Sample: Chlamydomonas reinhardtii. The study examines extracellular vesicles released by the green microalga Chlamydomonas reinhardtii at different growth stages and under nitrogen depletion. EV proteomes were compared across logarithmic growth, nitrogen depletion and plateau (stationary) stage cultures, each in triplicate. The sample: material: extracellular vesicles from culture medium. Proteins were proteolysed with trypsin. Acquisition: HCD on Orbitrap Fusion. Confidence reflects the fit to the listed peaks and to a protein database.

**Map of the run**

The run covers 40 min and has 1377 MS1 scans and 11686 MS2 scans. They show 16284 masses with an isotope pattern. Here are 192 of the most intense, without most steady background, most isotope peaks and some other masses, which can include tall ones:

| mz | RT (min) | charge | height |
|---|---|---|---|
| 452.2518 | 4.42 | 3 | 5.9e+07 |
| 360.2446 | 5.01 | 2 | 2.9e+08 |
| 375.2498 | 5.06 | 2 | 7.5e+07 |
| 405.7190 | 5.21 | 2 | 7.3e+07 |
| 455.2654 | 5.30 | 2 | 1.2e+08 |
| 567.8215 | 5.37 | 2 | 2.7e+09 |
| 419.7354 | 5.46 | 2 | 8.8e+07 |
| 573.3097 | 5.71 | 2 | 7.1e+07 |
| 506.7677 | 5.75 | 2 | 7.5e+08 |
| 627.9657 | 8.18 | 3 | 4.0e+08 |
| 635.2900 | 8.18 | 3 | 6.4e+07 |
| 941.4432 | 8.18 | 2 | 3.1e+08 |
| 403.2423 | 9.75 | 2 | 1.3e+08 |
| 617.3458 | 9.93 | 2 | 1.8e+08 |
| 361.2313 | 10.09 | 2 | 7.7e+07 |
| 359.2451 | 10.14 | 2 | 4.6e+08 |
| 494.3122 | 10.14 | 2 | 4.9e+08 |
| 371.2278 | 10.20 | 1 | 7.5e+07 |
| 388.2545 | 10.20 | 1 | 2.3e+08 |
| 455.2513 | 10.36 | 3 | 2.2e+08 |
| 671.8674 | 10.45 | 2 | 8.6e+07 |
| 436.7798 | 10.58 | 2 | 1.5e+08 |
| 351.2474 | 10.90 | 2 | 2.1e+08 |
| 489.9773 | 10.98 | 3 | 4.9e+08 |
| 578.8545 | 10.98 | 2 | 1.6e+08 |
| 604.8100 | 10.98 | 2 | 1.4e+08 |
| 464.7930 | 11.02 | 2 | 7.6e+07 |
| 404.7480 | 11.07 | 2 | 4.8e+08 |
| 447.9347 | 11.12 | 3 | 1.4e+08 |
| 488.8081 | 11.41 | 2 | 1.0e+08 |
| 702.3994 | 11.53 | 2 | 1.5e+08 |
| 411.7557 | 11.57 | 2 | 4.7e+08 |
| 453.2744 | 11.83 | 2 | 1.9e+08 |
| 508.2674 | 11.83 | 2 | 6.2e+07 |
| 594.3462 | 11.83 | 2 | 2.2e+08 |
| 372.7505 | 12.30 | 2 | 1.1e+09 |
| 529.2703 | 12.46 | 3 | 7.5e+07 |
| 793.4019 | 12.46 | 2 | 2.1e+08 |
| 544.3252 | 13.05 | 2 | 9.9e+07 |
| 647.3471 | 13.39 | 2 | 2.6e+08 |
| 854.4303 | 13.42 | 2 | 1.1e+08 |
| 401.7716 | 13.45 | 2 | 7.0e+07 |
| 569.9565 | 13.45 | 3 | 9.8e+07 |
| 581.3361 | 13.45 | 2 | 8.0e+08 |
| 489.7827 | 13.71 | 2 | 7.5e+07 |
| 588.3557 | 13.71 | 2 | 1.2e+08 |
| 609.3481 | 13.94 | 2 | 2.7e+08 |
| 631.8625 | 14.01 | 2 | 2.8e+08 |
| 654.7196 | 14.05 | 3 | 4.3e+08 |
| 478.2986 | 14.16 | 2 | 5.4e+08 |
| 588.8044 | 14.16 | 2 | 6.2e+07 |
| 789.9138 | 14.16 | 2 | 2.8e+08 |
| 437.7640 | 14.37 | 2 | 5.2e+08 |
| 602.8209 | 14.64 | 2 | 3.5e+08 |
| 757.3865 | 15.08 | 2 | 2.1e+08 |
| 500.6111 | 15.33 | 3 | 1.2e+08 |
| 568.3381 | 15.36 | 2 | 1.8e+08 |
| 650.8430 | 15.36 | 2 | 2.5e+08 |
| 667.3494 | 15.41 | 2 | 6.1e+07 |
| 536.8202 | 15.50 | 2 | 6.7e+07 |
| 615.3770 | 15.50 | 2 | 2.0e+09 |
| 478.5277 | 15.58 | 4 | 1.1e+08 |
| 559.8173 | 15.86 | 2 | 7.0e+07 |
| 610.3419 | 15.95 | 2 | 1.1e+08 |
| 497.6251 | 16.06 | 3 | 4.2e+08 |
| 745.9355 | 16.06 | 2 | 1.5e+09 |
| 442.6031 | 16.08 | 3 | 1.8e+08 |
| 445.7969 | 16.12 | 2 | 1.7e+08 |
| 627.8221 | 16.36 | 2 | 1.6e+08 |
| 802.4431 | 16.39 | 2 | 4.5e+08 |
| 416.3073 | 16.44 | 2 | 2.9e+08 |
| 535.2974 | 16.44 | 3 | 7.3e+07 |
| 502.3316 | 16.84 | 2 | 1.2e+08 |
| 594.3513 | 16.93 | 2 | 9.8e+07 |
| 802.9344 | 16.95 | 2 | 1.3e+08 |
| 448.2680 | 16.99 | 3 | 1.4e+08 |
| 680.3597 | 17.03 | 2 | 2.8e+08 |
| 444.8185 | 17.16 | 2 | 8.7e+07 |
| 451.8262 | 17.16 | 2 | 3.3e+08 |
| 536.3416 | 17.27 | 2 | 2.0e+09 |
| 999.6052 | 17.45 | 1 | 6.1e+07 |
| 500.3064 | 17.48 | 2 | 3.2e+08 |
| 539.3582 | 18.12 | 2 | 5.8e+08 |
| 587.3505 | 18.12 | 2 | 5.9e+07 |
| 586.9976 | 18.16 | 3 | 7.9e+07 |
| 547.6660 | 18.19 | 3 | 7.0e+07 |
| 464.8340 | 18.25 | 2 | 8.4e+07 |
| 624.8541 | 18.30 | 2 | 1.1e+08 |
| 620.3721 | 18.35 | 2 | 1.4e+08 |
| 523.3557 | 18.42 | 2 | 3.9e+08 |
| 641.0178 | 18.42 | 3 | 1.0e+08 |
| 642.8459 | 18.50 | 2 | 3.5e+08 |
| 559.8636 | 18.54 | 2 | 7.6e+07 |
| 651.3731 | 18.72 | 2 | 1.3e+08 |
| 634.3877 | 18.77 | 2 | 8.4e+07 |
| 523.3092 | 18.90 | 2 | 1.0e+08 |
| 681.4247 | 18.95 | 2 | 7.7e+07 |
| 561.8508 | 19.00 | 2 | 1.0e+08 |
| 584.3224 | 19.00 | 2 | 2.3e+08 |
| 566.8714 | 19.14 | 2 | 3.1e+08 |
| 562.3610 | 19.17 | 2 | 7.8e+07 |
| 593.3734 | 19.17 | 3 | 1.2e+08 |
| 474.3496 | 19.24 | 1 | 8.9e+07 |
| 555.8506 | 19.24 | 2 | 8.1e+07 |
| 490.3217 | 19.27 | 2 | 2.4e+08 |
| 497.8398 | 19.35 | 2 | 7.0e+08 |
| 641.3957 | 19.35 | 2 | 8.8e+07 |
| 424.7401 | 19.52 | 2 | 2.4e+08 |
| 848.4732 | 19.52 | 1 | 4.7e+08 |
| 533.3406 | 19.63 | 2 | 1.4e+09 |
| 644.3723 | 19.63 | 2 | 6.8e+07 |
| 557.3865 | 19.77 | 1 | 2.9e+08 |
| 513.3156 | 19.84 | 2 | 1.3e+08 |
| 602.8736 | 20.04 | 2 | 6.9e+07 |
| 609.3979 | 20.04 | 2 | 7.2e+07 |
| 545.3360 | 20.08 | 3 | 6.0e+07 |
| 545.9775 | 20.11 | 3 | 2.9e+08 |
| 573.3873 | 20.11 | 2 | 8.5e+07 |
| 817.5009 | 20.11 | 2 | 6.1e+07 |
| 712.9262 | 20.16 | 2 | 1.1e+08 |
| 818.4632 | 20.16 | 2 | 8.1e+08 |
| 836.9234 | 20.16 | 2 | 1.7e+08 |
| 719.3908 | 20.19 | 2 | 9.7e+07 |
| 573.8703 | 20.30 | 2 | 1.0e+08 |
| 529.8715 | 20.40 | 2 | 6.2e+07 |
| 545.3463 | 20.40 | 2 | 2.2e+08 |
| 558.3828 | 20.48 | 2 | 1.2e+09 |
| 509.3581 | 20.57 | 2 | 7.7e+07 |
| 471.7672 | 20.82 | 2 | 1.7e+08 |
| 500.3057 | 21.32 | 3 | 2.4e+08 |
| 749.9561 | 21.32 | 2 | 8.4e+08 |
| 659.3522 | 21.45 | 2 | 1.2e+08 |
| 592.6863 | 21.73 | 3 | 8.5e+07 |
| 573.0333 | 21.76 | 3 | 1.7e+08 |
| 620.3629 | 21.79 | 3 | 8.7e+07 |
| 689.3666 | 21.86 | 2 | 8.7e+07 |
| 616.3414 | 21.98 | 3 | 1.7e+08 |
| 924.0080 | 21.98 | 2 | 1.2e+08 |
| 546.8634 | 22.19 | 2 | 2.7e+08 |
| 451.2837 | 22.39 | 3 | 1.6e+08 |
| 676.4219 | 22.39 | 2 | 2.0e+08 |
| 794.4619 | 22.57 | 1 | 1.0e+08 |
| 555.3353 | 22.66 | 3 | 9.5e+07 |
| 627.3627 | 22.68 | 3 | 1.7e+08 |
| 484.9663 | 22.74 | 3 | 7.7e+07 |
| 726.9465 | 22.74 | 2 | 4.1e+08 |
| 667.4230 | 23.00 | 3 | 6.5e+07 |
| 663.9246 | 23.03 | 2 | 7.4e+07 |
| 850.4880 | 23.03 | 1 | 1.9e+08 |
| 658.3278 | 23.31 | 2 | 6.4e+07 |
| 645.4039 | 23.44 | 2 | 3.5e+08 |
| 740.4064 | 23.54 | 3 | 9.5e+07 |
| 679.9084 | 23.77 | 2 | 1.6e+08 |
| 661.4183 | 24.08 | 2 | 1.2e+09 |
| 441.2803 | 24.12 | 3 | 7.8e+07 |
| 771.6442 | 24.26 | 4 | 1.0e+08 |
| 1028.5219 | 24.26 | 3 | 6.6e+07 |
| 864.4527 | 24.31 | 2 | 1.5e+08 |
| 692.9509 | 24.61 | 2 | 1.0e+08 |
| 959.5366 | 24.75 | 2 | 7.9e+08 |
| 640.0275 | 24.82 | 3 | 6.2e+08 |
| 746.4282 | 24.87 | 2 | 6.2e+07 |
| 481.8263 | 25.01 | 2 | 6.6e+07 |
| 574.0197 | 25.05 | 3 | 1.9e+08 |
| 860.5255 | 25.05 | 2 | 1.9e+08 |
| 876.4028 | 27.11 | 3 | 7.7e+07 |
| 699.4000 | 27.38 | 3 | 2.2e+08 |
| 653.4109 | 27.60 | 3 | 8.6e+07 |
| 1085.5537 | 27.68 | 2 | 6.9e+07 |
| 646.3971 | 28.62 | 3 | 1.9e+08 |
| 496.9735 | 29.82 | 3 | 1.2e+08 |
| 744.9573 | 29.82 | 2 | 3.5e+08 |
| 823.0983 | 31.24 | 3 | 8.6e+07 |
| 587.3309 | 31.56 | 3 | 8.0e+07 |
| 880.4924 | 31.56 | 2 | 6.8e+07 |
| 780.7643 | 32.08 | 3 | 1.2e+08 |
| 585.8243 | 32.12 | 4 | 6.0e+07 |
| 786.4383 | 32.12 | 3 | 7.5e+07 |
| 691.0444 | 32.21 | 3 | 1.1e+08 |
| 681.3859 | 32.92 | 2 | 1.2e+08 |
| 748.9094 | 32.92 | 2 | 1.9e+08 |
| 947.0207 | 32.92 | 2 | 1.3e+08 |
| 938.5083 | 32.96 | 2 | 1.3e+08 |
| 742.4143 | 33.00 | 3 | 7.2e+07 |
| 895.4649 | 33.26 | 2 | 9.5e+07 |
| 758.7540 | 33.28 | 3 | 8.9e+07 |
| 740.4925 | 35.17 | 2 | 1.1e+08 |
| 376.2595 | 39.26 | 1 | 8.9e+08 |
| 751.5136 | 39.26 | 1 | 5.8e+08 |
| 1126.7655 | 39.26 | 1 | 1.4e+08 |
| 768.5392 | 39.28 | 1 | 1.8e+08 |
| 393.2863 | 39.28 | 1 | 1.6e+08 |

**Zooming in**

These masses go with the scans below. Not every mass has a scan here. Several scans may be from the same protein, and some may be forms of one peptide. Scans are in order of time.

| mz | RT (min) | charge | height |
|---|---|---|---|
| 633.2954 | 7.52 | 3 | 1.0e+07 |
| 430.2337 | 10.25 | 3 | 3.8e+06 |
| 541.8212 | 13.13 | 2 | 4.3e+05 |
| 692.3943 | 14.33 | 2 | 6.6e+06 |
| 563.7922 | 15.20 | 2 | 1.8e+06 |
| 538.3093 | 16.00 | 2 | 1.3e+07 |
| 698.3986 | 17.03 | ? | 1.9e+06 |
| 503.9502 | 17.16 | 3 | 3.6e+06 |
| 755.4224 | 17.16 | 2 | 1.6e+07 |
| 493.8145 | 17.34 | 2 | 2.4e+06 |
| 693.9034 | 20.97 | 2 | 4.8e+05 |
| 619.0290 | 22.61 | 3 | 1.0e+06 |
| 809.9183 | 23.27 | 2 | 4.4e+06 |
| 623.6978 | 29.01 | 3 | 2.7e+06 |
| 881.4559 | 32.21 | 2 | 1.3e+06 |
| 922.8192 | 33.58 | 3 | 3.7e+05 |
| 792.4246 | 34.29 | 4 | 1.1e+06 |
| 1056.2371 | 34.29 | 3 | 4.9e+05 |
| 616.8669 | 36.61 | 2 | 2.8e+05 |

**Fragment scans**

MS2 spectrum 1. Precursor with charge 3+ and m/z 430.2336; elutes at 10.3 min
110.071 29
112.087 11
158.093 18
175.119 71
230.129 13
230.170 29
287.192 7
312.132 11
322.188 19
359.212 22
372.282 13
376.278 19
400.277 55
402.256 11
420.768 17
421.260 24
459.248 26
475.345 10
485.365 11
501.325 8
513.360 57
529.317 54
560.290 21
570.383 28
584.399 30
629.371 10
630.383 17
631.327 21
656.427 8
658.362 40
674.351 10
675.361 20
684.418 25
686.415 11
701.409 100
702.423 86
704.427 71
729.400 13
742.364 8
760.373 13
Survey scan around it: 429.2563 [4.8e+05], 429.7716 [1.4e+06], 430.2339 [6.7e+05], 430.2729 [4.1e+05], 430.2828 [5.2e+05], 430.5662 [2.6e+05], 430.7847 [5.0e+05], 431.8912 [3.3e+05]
Putative IDs:
1. (+229.16)-EAVEATHFR (high, 99%)
Peak labels:
m/z 175.12: y1+
m/z 322.19: y2+
m/z 459.25: y3+
m/z 230.13: y3++
m/z 560.29: y4+
m/z 631.33: y5+
m/z 760.37: y6+
m/z 359.21: b1+
m/z 529.32: b3+
m/z 658.36: b4+
m/z 729.40: b5+
m/z 158.09: y1-NH3+
m/z 742.36: y6-H2O+
m/z 402.26: a2+
m/z 501.33: a3+
m/z 110.07: immonium H
m/z 112.09: immonium R-NH3
m/z 230.17: intact tag

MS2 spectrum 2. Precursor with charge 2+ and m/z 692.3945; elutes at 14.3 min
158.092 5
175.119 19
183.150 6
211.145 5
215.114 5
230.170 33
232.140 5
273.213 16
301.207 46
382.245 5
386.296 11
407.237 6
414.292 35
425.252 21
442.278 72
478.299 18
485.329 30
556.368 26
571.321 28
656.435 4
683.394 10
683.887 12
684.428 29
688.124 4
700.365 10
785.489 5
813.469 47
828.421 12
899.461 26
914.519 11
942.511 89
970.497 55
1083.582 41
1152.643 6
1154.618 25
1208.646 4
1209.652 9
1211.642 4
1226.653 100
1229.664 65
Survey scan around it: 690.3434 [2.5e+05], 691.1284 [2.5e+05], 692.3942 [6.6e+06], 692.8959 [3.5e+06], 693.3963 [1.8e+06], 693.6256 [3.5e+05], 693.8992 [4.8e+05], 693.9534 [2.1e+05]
Putative IDs:
1. (+229.16)-AIAAQEEPLGR (high, 99%)
Peak labels:
m/z 175.12: y1+
m/z 232.14: y2+
m/z 442.28: y4+
m/z 571.32: y5+
m/z 700.37: y6+
m/z 828.42: y7+
m/z 899.46: y8+
m/z 970.50: y9+
m/z 1083.58: y10+
m/z 301.21: b1+
m/z 414.29: b2+
m/z 485.33: b3+
m/z 556.37: b4+
m/z 684.43: b5+
m/z 813.47: b6+
m/z 942.51: b7+
m/z 1152.64: b9+
m/z 158.09: y1-NH3+
m/z 215.11: y2-NH3+
m/z 425.25: y4-NH3+
m/z 273.21: a1+
m/z 386.30: a2+
m/z 656.44: a5+
m/z 914.52: a7+
m/z 683.39: p-H2O++
m/z 683.89: p-NH3++
m/z 183.15: int PL-CO
m/z 211.15: int PL
m/z 230.17: intact tag

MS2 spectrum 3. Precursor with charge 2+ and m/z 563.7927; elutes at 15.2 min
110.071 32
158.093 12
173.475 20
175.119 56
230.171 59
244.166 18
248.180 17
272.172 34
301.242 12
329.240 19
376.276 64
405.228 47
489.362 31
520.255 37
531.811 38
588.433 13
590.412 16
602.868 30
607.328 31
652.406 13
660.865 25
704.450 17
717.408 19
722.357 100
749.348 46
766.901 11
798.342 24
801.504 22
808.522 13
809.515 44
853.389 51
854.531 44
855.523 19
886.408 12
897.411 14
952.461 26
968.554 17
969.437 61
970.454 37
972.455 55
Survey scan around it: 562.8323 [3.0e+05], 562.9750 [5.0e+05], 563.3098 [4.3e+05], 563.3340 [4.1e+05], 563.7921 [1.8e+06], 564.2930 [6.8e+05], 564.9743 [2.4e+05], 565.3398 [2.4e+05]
Putative IDs:
1. (+229.16)-VYDDMVR (high, 98%)
Peak labels:
m/z 175.12: y1+
m/z 405.23: y3+
m/z 520.26: y4+
m/z 798.34: y6+
m/z 329.24: b1+
m/z 607.33: b3+
m/z 722.36: b4+
m/z 853.39: b5+
m/z 952.46: b6+
m/z 158.09: y1-NH3+
m/z 301.24: a1+
m/z 230.17: intact tag

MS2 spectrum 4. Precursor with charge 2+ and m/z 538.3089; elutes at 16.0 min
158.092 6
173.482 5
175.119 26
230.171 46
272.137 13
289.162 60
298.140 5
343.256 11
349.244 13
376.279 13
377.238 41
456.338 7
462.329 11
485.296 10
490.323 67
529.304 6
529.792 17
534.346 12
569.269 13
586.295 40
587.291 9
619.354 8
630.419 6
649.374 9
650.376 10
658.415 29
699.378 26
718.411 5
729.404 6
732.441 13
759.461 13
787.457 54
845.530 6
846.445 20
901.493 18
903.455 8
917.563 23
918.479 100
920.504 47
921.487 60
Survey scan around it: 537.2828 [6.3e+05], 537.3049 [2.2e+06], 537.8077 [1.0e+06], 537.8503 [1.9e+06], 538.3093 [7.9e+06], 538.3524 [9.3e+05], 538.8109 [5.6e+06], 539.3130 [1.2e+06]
Putative IDs:
1. (+229.16)-FLPAENR (fairly high, 95%)
Peak labels:
m/z 175.12: y1+
m/z 289.16: y2+
m/z 586.30: y5+
m/z 699.38: y6+
m/z 377.24: b1+
m/z 490.32: b2+
m/z 658.42: b4+
m/z 787.46: b5+
m/z 901.49: b6+
m/z 158.09: y1-NH3+
m/z 272.14: y2-NH3+
m/z 569.27: y5-NH3+
m/z 349.24: a1+
m/z 462.33: a2+
m/z 630.42: a4+
m/z 759.46: a5+
m/z 529.30: p-H2O++
m/z 529.79: p-NH3++
m/z 298.14: int PAE
m/z 230.17: intact tag

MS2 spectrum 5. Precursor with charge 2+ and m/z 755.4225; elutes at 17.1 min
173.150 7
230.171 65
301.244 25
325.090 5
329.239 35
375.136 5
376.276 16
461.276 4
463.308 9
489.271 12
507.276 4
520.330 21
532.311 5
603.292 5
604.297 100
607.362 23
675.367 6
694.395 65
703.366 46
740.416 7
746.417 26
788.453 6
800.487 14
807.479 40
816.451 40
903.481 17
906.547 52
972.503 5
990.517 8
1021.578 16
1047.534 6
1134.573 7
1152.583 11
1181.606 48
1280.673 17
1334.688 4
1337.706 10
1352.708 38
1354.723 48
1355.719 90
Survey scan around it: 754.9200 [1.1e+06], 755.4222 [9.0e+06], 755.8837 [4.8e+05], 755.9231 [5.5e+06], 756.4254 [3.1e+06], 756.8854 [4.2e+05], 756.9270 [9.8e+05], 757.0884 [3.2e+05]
Putative IDs:
1. (+229.16)-VC(+57.02)DVISSGSK(+229.16) (high, 99%)
Peak labels:
m/z 376.28: y1+
m/z 463.31: y2+
m/z 520.33: y3+
m/z 607.36: y4+
m/z 694.40: y5+
m/z 807.48: y6+
m/z 906.55: y7+
m/z 1021.58: y8+
m/z 1181.61: y9+
m/z 329.24: b1+
m/z 489.27: b2+
m/z 604.30: b3+
m/z 703.37: b4+
m/z 816.45: b5+
m/z 903.48: b6+
m/z 990.52: b7+
m/z 1047.53: b8+
m/z 1134.57: b9+
m/z 972.50: b7-H2O+
m/z 301.24: a1+
m/z 461.28: a2+
m/z 675.37: a4+
m/z 788.45: a5+
m/z 746.42: p-H2O++
m/z 375.14: int C(+57.02)DV
m/z 230.17: intact tag

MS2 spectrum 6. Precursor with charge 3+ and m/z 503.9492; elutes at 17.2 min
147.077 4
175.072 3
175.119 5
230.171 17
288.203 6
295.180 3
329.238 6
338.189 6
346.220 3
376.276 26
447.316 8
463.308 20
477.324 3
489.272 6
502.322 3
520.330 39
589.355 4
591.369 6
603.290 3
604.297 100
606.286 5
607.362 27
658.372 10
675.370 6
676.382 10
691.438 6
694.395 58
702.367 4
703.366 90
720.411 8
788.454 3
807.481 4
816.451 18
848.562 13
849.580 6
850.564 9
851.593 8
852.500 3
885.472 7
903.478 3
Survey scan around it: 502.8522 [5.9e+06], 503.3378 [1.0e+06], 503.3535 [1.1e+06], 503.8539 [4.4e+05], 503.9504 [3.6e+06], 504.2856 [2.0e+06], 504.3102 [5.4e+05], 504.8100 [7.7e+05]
The same neutral mass as scan 5, at another charge and at about the same time. Shared peaks include that scan's b5+, b6+, y1+, y2+, y3+, y4+, y5+ and y6+.
Putative IDs:
1. (+229.16)-VC(+57.02)DVISSGSK(+229.16) (high, 99%)
Peak labels:
m/z 376.28: y1+
m/z 463.31: y2+
m/z 520.33: y3+
m/z 607.36: y4+
m/z 694.40: y5+
m/z 807.48: y6+
m/z 329.24: b1+
m/z 489.27: b2+
m/z 604.30: b3+
m/z 703.37: b4+
m/z 816.45: b5+
m/z 903.48: b6+
m/z 502.32: y3-H2O+
m/z 589.36: y4-H2O+
m/z 295.18: y4-H2O++
m/z 676.38: y5-H2O+
m/z 885.47: b6-H2O+
m/z 675.37: a4+
m/z 788.45: a5+
m/z 147.08: int SS-CO
m/z 175.07: int SS
m/z 230.17: intact tag

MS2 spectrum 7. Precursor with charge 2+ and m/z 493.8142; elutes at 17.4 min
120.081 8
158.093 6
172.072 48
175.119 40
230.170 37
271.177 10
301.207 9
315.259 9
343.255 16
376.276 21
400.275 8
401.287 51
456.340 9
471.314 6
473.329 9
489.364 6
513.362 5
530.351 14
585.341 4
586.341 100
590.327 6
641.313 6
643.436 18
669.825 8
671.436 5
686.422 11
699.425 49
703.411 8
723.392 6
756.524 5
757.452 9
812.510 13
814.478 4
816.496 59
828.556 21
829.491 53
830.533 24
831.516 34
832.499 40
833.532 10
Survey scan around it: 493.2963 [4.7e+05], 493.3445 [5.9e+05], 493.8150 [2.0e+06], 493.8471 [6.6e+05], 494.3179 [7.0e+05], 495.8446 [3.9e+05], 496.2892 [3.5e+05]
Putative IDs:
1. (+229.16)-AVADIIR (fairly high, 95%)
Peak labels:
m/z 175.12: y1+
m/z 401.29: y3+
m/z 686.42: y6+
m/z 301.21: b1+
m/z 400.28: b2+
m/z 471.31: b3+
m/z 586.34: b4+
m/z 699.43: b5+
m/z 812.51: b6+
m/z 158.09: y1-NH3+
m/z 271.18: y2-NH3+
m/z 230.17: intact tag

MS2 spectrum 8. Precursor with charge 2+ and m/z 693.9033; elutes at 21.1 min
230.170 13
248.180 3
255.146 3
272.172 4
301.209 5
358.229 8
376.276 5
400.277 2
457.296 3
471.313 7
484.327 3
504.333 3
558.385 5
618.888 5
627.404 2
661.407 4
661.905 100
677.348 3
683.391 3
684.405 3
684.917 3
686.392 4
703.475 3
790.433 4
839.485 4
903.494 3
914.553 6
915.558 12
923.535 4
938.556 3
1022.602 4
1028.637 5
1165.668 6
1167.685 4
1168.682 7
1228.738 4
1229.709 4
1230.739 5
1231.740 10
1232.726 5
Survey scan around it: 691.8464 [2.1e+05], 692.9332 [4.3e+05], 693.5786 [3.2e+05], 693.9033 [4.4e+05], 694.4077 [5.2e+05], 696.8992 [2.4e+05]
Putative IDs:
1. (+229.16)-AVGVAM(+15.99)EVIPR (fairly high, 90%)
Peak labels:
m/z 272.17: y2+
m/z 484.33: y4+
m/z 301.21: b1+
m/z 400.28: b2+
m/z 457.30: b3+
m/z 627.40: b5+
m/z 903.49: b7+
m/z 255.15: y2-NH3+
m/z 923.54: y9-CH4SO+
m/z 1022.60: y10-CH4SO+
m/z 839.49: b7-CH4SO+
m/z 938.56: b8-CH4SO+
m/z 661.91: p-CH4SO++
m/z 230.17: intact tag

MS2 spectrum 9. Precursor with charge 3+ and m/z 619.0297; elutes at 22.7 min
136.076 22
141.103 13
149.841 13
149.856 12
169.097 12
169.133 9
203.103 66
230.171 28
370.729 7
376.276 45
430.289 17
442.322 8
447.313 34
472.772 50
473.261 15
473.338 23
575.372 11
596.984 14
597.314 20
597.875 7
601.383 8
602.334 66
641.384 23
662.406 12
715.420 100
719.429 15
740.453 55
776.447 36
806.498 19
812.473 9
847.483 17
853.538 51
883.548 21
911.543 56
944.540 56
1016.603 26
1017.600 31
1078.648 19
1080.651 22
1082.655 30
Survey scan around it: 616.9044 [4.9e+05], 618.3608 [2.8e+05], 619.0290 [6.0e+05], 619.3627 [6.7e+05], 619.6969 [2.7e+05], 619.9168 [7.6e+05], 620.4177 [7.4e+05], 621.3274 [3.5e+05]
Putative IDs:
1. (+229.16)-SGIN(+0.98)LPVPAGGSQAK(+229.16) (fairly high, 95%)
Peak labels:
m/z 376.28: y1+
m/z 447.31: y2+
m/z 575.37: y3+
m/z 662.41: y4+
m/z 719.43: y5+
m/z 776.45: y6+
m/z 847.48: y7+
m/z 944.54: y8+
m/z 472.77: y8++
m/z 602.33: b4+
m/z 715.42: b5+
m/z 812.47: b6+
m/z 911.54: b7+
m/z 430.29: y2-NH3+
m/z 883.55: a7+
m/z 141.10: int PA-CO
m/z 169.10: int PA
m/z 230.17: intact tag

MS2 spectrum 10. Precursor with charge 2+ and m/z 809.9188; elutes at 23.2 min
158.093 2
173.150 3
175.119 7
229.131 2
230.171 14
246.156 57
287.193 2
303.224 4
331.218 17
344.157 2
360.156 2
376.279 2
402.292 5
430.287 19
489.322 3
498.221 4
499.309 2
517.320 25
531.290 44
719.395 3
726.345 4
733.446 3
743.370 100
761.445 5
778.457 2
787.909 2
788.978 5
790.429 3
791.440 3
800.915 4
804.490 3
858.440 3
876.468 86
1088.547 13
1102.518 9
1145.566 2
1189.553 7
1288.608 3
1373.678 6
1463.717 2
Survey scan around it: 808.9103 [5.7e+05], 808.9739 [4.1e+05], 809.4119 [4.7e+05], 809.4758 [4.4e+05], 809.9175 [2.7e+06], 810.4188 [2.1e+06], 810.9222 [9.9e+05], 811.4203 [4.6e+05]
Putative IDs:
1. (+229.16)-TVSPFDPDGLDAR (high, 99%)
Peak labels:
m/z 175.12: y1+
m/z 246.16: y2+
m/z 531.29: y5+
m/z 743.37: y7+
m/z 1102.52: y10+
m/z 1189.55: y11+
m/z 1288.61: y12+
m/z 331.22: b1+
m/z 430.29: b2+
m/z 517.32: b3+
m/z 761.45: b5+
m/z 876.47: b6+
m/z 1088.55: b8+
m/z 1145.57: b9+
m/z 1373.68: b11+
m/z 158.09: y1-NH3+
m/z 229.13: y2-NH3+
m/z 344.16: y3-NH3+
m/z 726.35: y7-NH3+
m/z 499.31: b3-H2O+
m/z 303.22: a1+
m/z 402.29: a2+
m/z 489.32: a3+
m/z 733.45: a5+
m/z 800.92: p-H2O++
m/z 360.16: int PFD
m/z 498.22: int PDGLD
m/z 230.17: intact tag

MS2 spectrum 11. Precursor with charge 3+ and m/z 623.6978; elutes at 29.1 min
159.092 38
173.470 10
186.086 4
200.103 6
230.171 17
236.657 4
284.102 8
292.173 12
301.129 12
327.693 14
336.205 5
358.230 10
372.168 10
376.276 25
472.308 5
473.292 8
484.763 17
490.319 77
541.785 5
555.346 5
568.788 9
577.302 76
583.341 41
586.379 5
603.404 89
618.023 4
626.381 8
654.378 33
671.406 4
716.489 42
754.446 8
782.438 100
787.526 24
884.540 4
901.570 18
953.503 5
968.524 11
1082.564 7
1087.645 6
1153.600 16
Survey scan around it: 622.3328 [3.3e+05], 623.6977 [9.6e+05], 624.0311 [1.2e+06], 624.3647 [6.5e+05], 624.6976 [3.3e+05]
Putative IDs:
1. (+229.16)-AGPQAQWNALLNK(+229.16) (high, 99%)
Peak labels:
m/z 376.28: y1+
m/z 490.32: y2+
m/z 603.40: y3+
m/z 716.49: y4+
m/z 787.53: y5+
m/z 901.57: y6+
m/z 1087.65: y7+
m/z 358.23: b2+
m/z 583.34: b4+
m/z 654.38: b5+
m/z 782.44: b6+
m/z 968.52: b7+
m/z 1082.56: b8+
m/z 1153.60: b9+
m/z 472.31: y2-H2O+
m/z 473.29: y2-NH3+
m/z 586.38: y3-NH3+
m/z 884.54: y6-NH3+
m/z 555.35: a4+
m/z 626.38: a5+
m/z 754.45: a6+
m/z 618.02: p-NH3+++
m/z 186.09: int NA
m/z 200.10: int QA
m/z 301.13: int WN
m/z 372.17: int WNA
m/z 159.09: immonium W
m/z 230.17: intact tag

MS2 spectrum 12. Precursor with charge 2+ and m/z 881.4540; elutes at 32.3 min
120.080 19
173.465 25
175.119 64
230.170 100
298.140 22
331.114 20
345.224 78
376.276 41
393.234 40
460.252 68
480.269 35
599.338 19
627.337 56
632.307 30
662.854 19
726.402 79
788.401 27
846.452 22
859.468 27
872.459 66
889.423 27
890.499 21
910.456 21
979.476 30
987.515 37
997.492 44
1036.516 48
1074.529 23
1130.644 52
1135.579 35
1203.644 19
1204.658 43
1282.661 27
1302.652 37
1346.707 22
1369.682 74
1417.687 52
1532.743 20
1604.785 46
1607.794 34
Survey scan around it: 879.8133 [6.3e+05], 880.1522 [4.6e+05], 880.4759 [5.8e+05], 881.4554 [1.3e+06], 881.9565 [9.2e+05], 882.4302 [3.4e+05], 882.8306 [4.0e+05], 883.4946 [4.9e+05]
Putative IDs:
1. (+229.16)-YSFVFNSIDDVAR (high, 99%)
Peak labels:
m/z 175.12: y1+
m/z 345.22: y3+
m/z 460.25: y4+
m/z 889.42: y8+
m/z 1036.52: y9+
m/z 1135.58: y10+
m/z 1282.66: y11+
m/z 1369.68: y12+
m/z 393.23: b1+
m/z 480.27: b2+
m/z 627.34: b3+
m/z 726.40: b4+
m/z 987.52: b6+
m/z 1074.53: b7+
m/z 1302.65: b9+
m/z 1417.69: b10+
m/z 599.34: a3+
m/z 872.46: p-H2O++
m/z 120.08: immonium F
m/z 230.17: intact tag

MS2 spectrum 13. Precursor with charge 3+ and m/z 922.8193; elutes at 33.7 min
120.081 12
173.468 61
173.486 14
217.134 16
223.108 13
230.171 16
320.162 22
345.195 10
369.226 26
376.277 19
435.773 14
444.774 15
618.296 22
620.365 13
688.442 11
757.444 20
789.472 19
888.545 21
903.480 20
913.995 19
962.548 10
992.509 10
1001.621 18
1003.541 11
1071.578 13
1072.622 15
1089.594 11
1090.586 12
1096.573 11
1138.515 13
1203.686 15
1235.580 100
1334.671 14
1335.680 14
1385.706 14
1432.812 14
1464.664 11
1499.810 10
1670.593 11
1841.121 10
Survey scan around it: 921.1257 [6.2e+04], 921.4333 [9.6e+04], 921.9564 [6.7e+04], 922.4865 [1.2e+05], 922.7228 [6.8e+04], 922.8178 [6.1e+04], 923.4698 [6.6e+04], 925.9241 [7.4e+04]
Putative IDs:
1. (+229.16)-VVLM(+15.99)TVLSDVEVPGGGGGGGGPSEPPR as its M+1 isotope (fairly high, 90%)
Peak labels:
m/z 369.23: y3+
m/z 1138.52: y14+
m/z 1235.58: y15+
m/z 618.30: y15++
m/z 1334.67: y16+
m/z 789.47: b5+
m/z 888.55: b6+
m/z 1001.62: b7+
m/z 1203.69: b9+
m/z 230.17: intact tag
m/z 1335.68: y16+ iso1

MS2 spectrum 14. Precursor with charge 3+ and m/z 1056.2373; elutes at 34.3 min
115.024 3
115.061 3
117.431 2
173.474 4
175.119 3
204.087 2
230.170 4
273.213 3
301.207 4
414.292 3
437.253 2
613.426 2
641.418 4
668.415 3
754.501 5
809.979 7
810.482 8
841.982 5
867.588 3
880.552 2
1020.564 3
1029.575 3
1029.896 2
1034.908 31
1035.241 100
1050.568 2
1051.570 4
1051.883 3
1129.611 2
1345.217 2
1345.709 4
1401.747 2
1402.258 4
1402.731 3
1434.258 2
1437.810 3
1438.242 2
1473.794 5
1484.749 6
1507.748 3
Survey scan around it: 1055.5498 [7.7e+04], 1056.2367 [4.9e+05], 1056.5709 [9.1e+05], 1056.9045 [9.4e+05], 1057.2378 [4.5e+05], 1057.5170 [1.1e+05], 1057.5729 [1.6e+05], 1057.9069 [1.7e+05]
Putative IDs:
1. (+229.16)-ALGGILITM(+15.99)QRPADAGLNYGPFVEYVR (fairly high, 90%)
Peak labels:
m/z 175.12: y1+
m/z 437.25: y3+
m/z 1484.75: y13+
m/z 301.21: b1+
m/z 414.29: b2+
m/z 641.42: b5+
m/z 754.50: b6+
m/z 867.59: b7+
m/z 841.98: b14++
m/z 1129.61: b20++
m/z 1438.24: b25-H2O++
m/z 273.21: a1+
m/z 613.43: a5+
m/z 1034.91: p-CH4SO+++
m/z 1050.57: p-NH3+++
m/z 230.17: intact tag
m/z 1035.24: p-CH4SO+++ iso1

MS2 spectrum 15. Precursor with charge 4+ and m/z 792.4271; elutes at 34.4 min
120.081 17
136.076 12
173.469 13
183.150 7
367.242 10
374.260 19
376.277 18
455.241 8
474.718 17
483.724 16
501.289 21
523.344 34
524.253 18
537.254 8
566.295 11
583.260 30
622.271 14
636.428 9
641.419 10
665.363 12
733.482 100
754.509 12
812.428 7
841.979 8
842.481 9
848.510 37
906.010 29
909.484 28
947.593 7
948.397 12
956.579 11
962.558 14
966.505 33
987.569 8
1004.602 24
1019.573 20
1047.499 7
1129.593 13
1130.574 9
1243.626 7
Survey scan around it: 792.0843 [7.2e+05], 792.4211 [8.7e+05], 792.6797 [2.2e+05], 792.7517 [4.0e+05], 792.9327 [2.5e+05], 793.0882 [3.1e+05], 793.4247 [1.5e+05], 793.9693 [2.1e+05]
The same neutral mass as scan 14, in a different charge state and at about the same time. Shared peaks include scan 14's b5+, b6+ and b14++.
Putative IDs:
1. (+229.16)-ALGGILITM(+15.99)QRPADAGLNYGPFVEYVR (fairly high, 90%)
Peak labels:
m/z 566.30: y4+
m/z 665.36: y5+
m/z 812.43: y6+
m/z 909.48: y7+
m/z 455.24: y7++
m/z 966.51: y8+
m/z 1243.63: y10+
m/z 641.42: b5+
m/z 754.51: b6+
m/z 841.98: b14++
m/z 906.01: b16++
m/z 962.56: b17++
m/z 1019.57: b18++
m/z 120.08: immonium F
m/z 136.08: immonium Y
m/z 842.48: b14++ iso1

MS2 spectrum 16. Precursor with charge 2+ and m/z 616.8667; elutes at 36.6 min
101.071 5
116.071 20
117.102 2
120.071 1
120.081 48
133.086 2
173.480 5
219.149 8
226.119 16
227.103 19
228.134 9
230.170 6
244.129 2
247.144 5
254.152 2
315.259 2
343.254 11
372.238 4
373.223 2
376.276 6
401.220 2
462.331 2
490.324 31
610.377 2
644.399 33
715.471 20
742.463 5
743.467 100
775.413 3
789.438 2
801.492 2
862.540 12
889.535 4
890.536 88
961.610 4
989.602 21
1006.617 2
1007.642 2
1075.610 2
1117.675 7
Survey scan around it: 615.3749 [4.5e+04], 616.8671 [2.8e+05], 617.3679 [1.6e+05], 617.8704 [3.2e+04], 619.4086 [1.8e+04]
Putative IDs:
1. (+229.16)-LFPGVFVQP (high, 99%)
Peak labels:
m/z 116.07: y1+
m/z 244.13: y2+
m/z 343.25: b1+
m/z 490.32: b2+
m/z 644.40: b4+
m/z 743.47: b5+
m/z 890.54: b6+
m/z 989.60: b7+
m/z 226.12: y2-H2O+
m/z 227.10: y2-NH3+
m/z 315.26: a1+
m/z 462.33: a2+
m/z 715.47: a5+
m/z 862.54: a6+
m/z 961.61: a7+
m/z 219.15: int VF-CO
m/z 228.13: int VQ
m/z 247.14: int VF
m/z 254.15: int PGV
m/z 401.22: int FPGV
m/z 101.07: immonium Q
m/z 120.08: immonium F
m/z 230.17: intact tag

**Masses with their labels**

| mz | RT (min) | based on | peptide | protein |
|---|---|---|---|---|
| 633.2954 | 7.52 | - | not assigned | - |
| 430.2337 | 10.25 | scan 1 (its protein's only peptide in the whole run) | (+229.16)-EAVEATHFR | Nucleotide-diphospho-sugar transferase domain-containing protein (A0A2K3D1U5) (rests on one peptide) |
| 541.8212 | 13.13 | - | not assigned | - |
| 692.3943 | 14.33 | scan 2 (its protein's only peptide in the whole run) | (+229.16)-AIAAQEEPLGR | glutamate-5-semialdehyde dehydrogenase (A0A2K3DVH9) (rests on one peptide) |
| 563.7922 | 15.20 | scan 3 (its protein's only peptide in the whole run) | (+229.16)-VYDDMVR | Ribulose bisphosphate carboxylase/oxygenase activase, chloroplastic (P23489) (rests on one peptide) |
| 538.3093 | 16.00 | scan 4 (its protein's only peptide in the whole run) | (+229.16)-FLPAENR | FAS1 domain-containing protein (A0A2K3CSC7) (rests on one peptide) |
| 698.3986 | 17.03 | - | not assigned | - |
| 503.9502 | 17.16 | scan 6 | (+229.16)-VC(+57.02)DVISSGSK(+229.16) | Uncharacterized protein (A0A2K3E2D1) |
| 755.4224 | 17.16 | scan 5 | (+229.16)-VC(+57.02)DVISSGSK(+229.16) | Uncharacterized protein (A0A2K3E2D1) |
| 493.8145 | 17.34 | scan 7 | (+229.16)-AVADIIR | T-complex protein 1 subunit gamma (A8II42) |
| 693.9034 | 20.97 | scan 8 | (+229.16)-AVGVAM(+15.99)EVIPR | T-complex protein 1 subunit gamma (A8II42) |
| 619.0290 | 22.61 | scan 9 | (+229.16)-SGIN(+0.98)LPVPAGGSQAK(+229.16) | Uncharacterized protein (A0A2K3E2D1) |
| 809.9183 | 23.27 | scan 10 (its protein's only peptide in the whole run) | (+229.16)-TVSPFDPDGLDAR | Uncharacterized protein (A0A2K3DQT5) (rests on one peptide) |
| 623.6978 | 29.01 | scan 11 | (+229.16)-AGPQAQWNALLNK(+229.16) | Uncharacterized protein (A0A2K3E2D1) |
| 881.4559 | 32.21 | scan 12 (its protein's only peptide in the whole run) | (+229.16)-YSFVFNSIDDVAR | Fibrocystin-L (A0A2K3DA82) (rests on one peptide) |
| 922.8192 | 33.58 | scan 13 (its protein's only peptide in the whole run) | (+229.16)-VVLM(+15.99)TVLSDVEVPGGGGGGGGPSEPPR as its M+1 isotope | FAS1 domain-containing protein (A0A2K3CSC7) (rests on one peptide) |
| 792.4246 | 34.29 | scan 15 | (+229.16)-ALGGILITM(+15.99)QRPADAGLNYGPFVEYVR | Uncharacterized protein (A0A2K3E2D1) |
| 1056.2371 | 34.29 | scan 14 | (+229.16)-ALGGILITM(+15.99)QRPADAGLNYGPFVEYVR | Uncharacterized protein (A0A2K3E2D1) |
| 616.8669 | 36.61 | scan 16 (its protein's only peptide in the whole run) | (+229.16)-LFPGVFVQP | CCZ1/INTU/HSP4 first Longin domain-containing protein (A0A2K3DJL1) (rests on one peptide) |

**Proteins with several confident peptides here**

- Scans 4 and 13: 2 peptides of FAS1 domain-containing protein (CHLRE_16g693950v5, A0A2K3CSC7). These scans cover residues 417-423 and 859-885 of its 927 residues.
- Scans 5, 6, 9, 11, 14 and 15: 4 peptides of Uncharacterized protein (CHLRE_02g102050v5, A0A2K3E2D1). These scans cover residues 141-150, 230-242, 810-824 and 833-859 of its 883 residues.
- Scans 7 and 8: 2 peptides of T-complex protein 1 subunit gamma (CHLRE_10g443250v5, A8II42). These scans cover residues 30-36 and 438-448 of its 555 residues.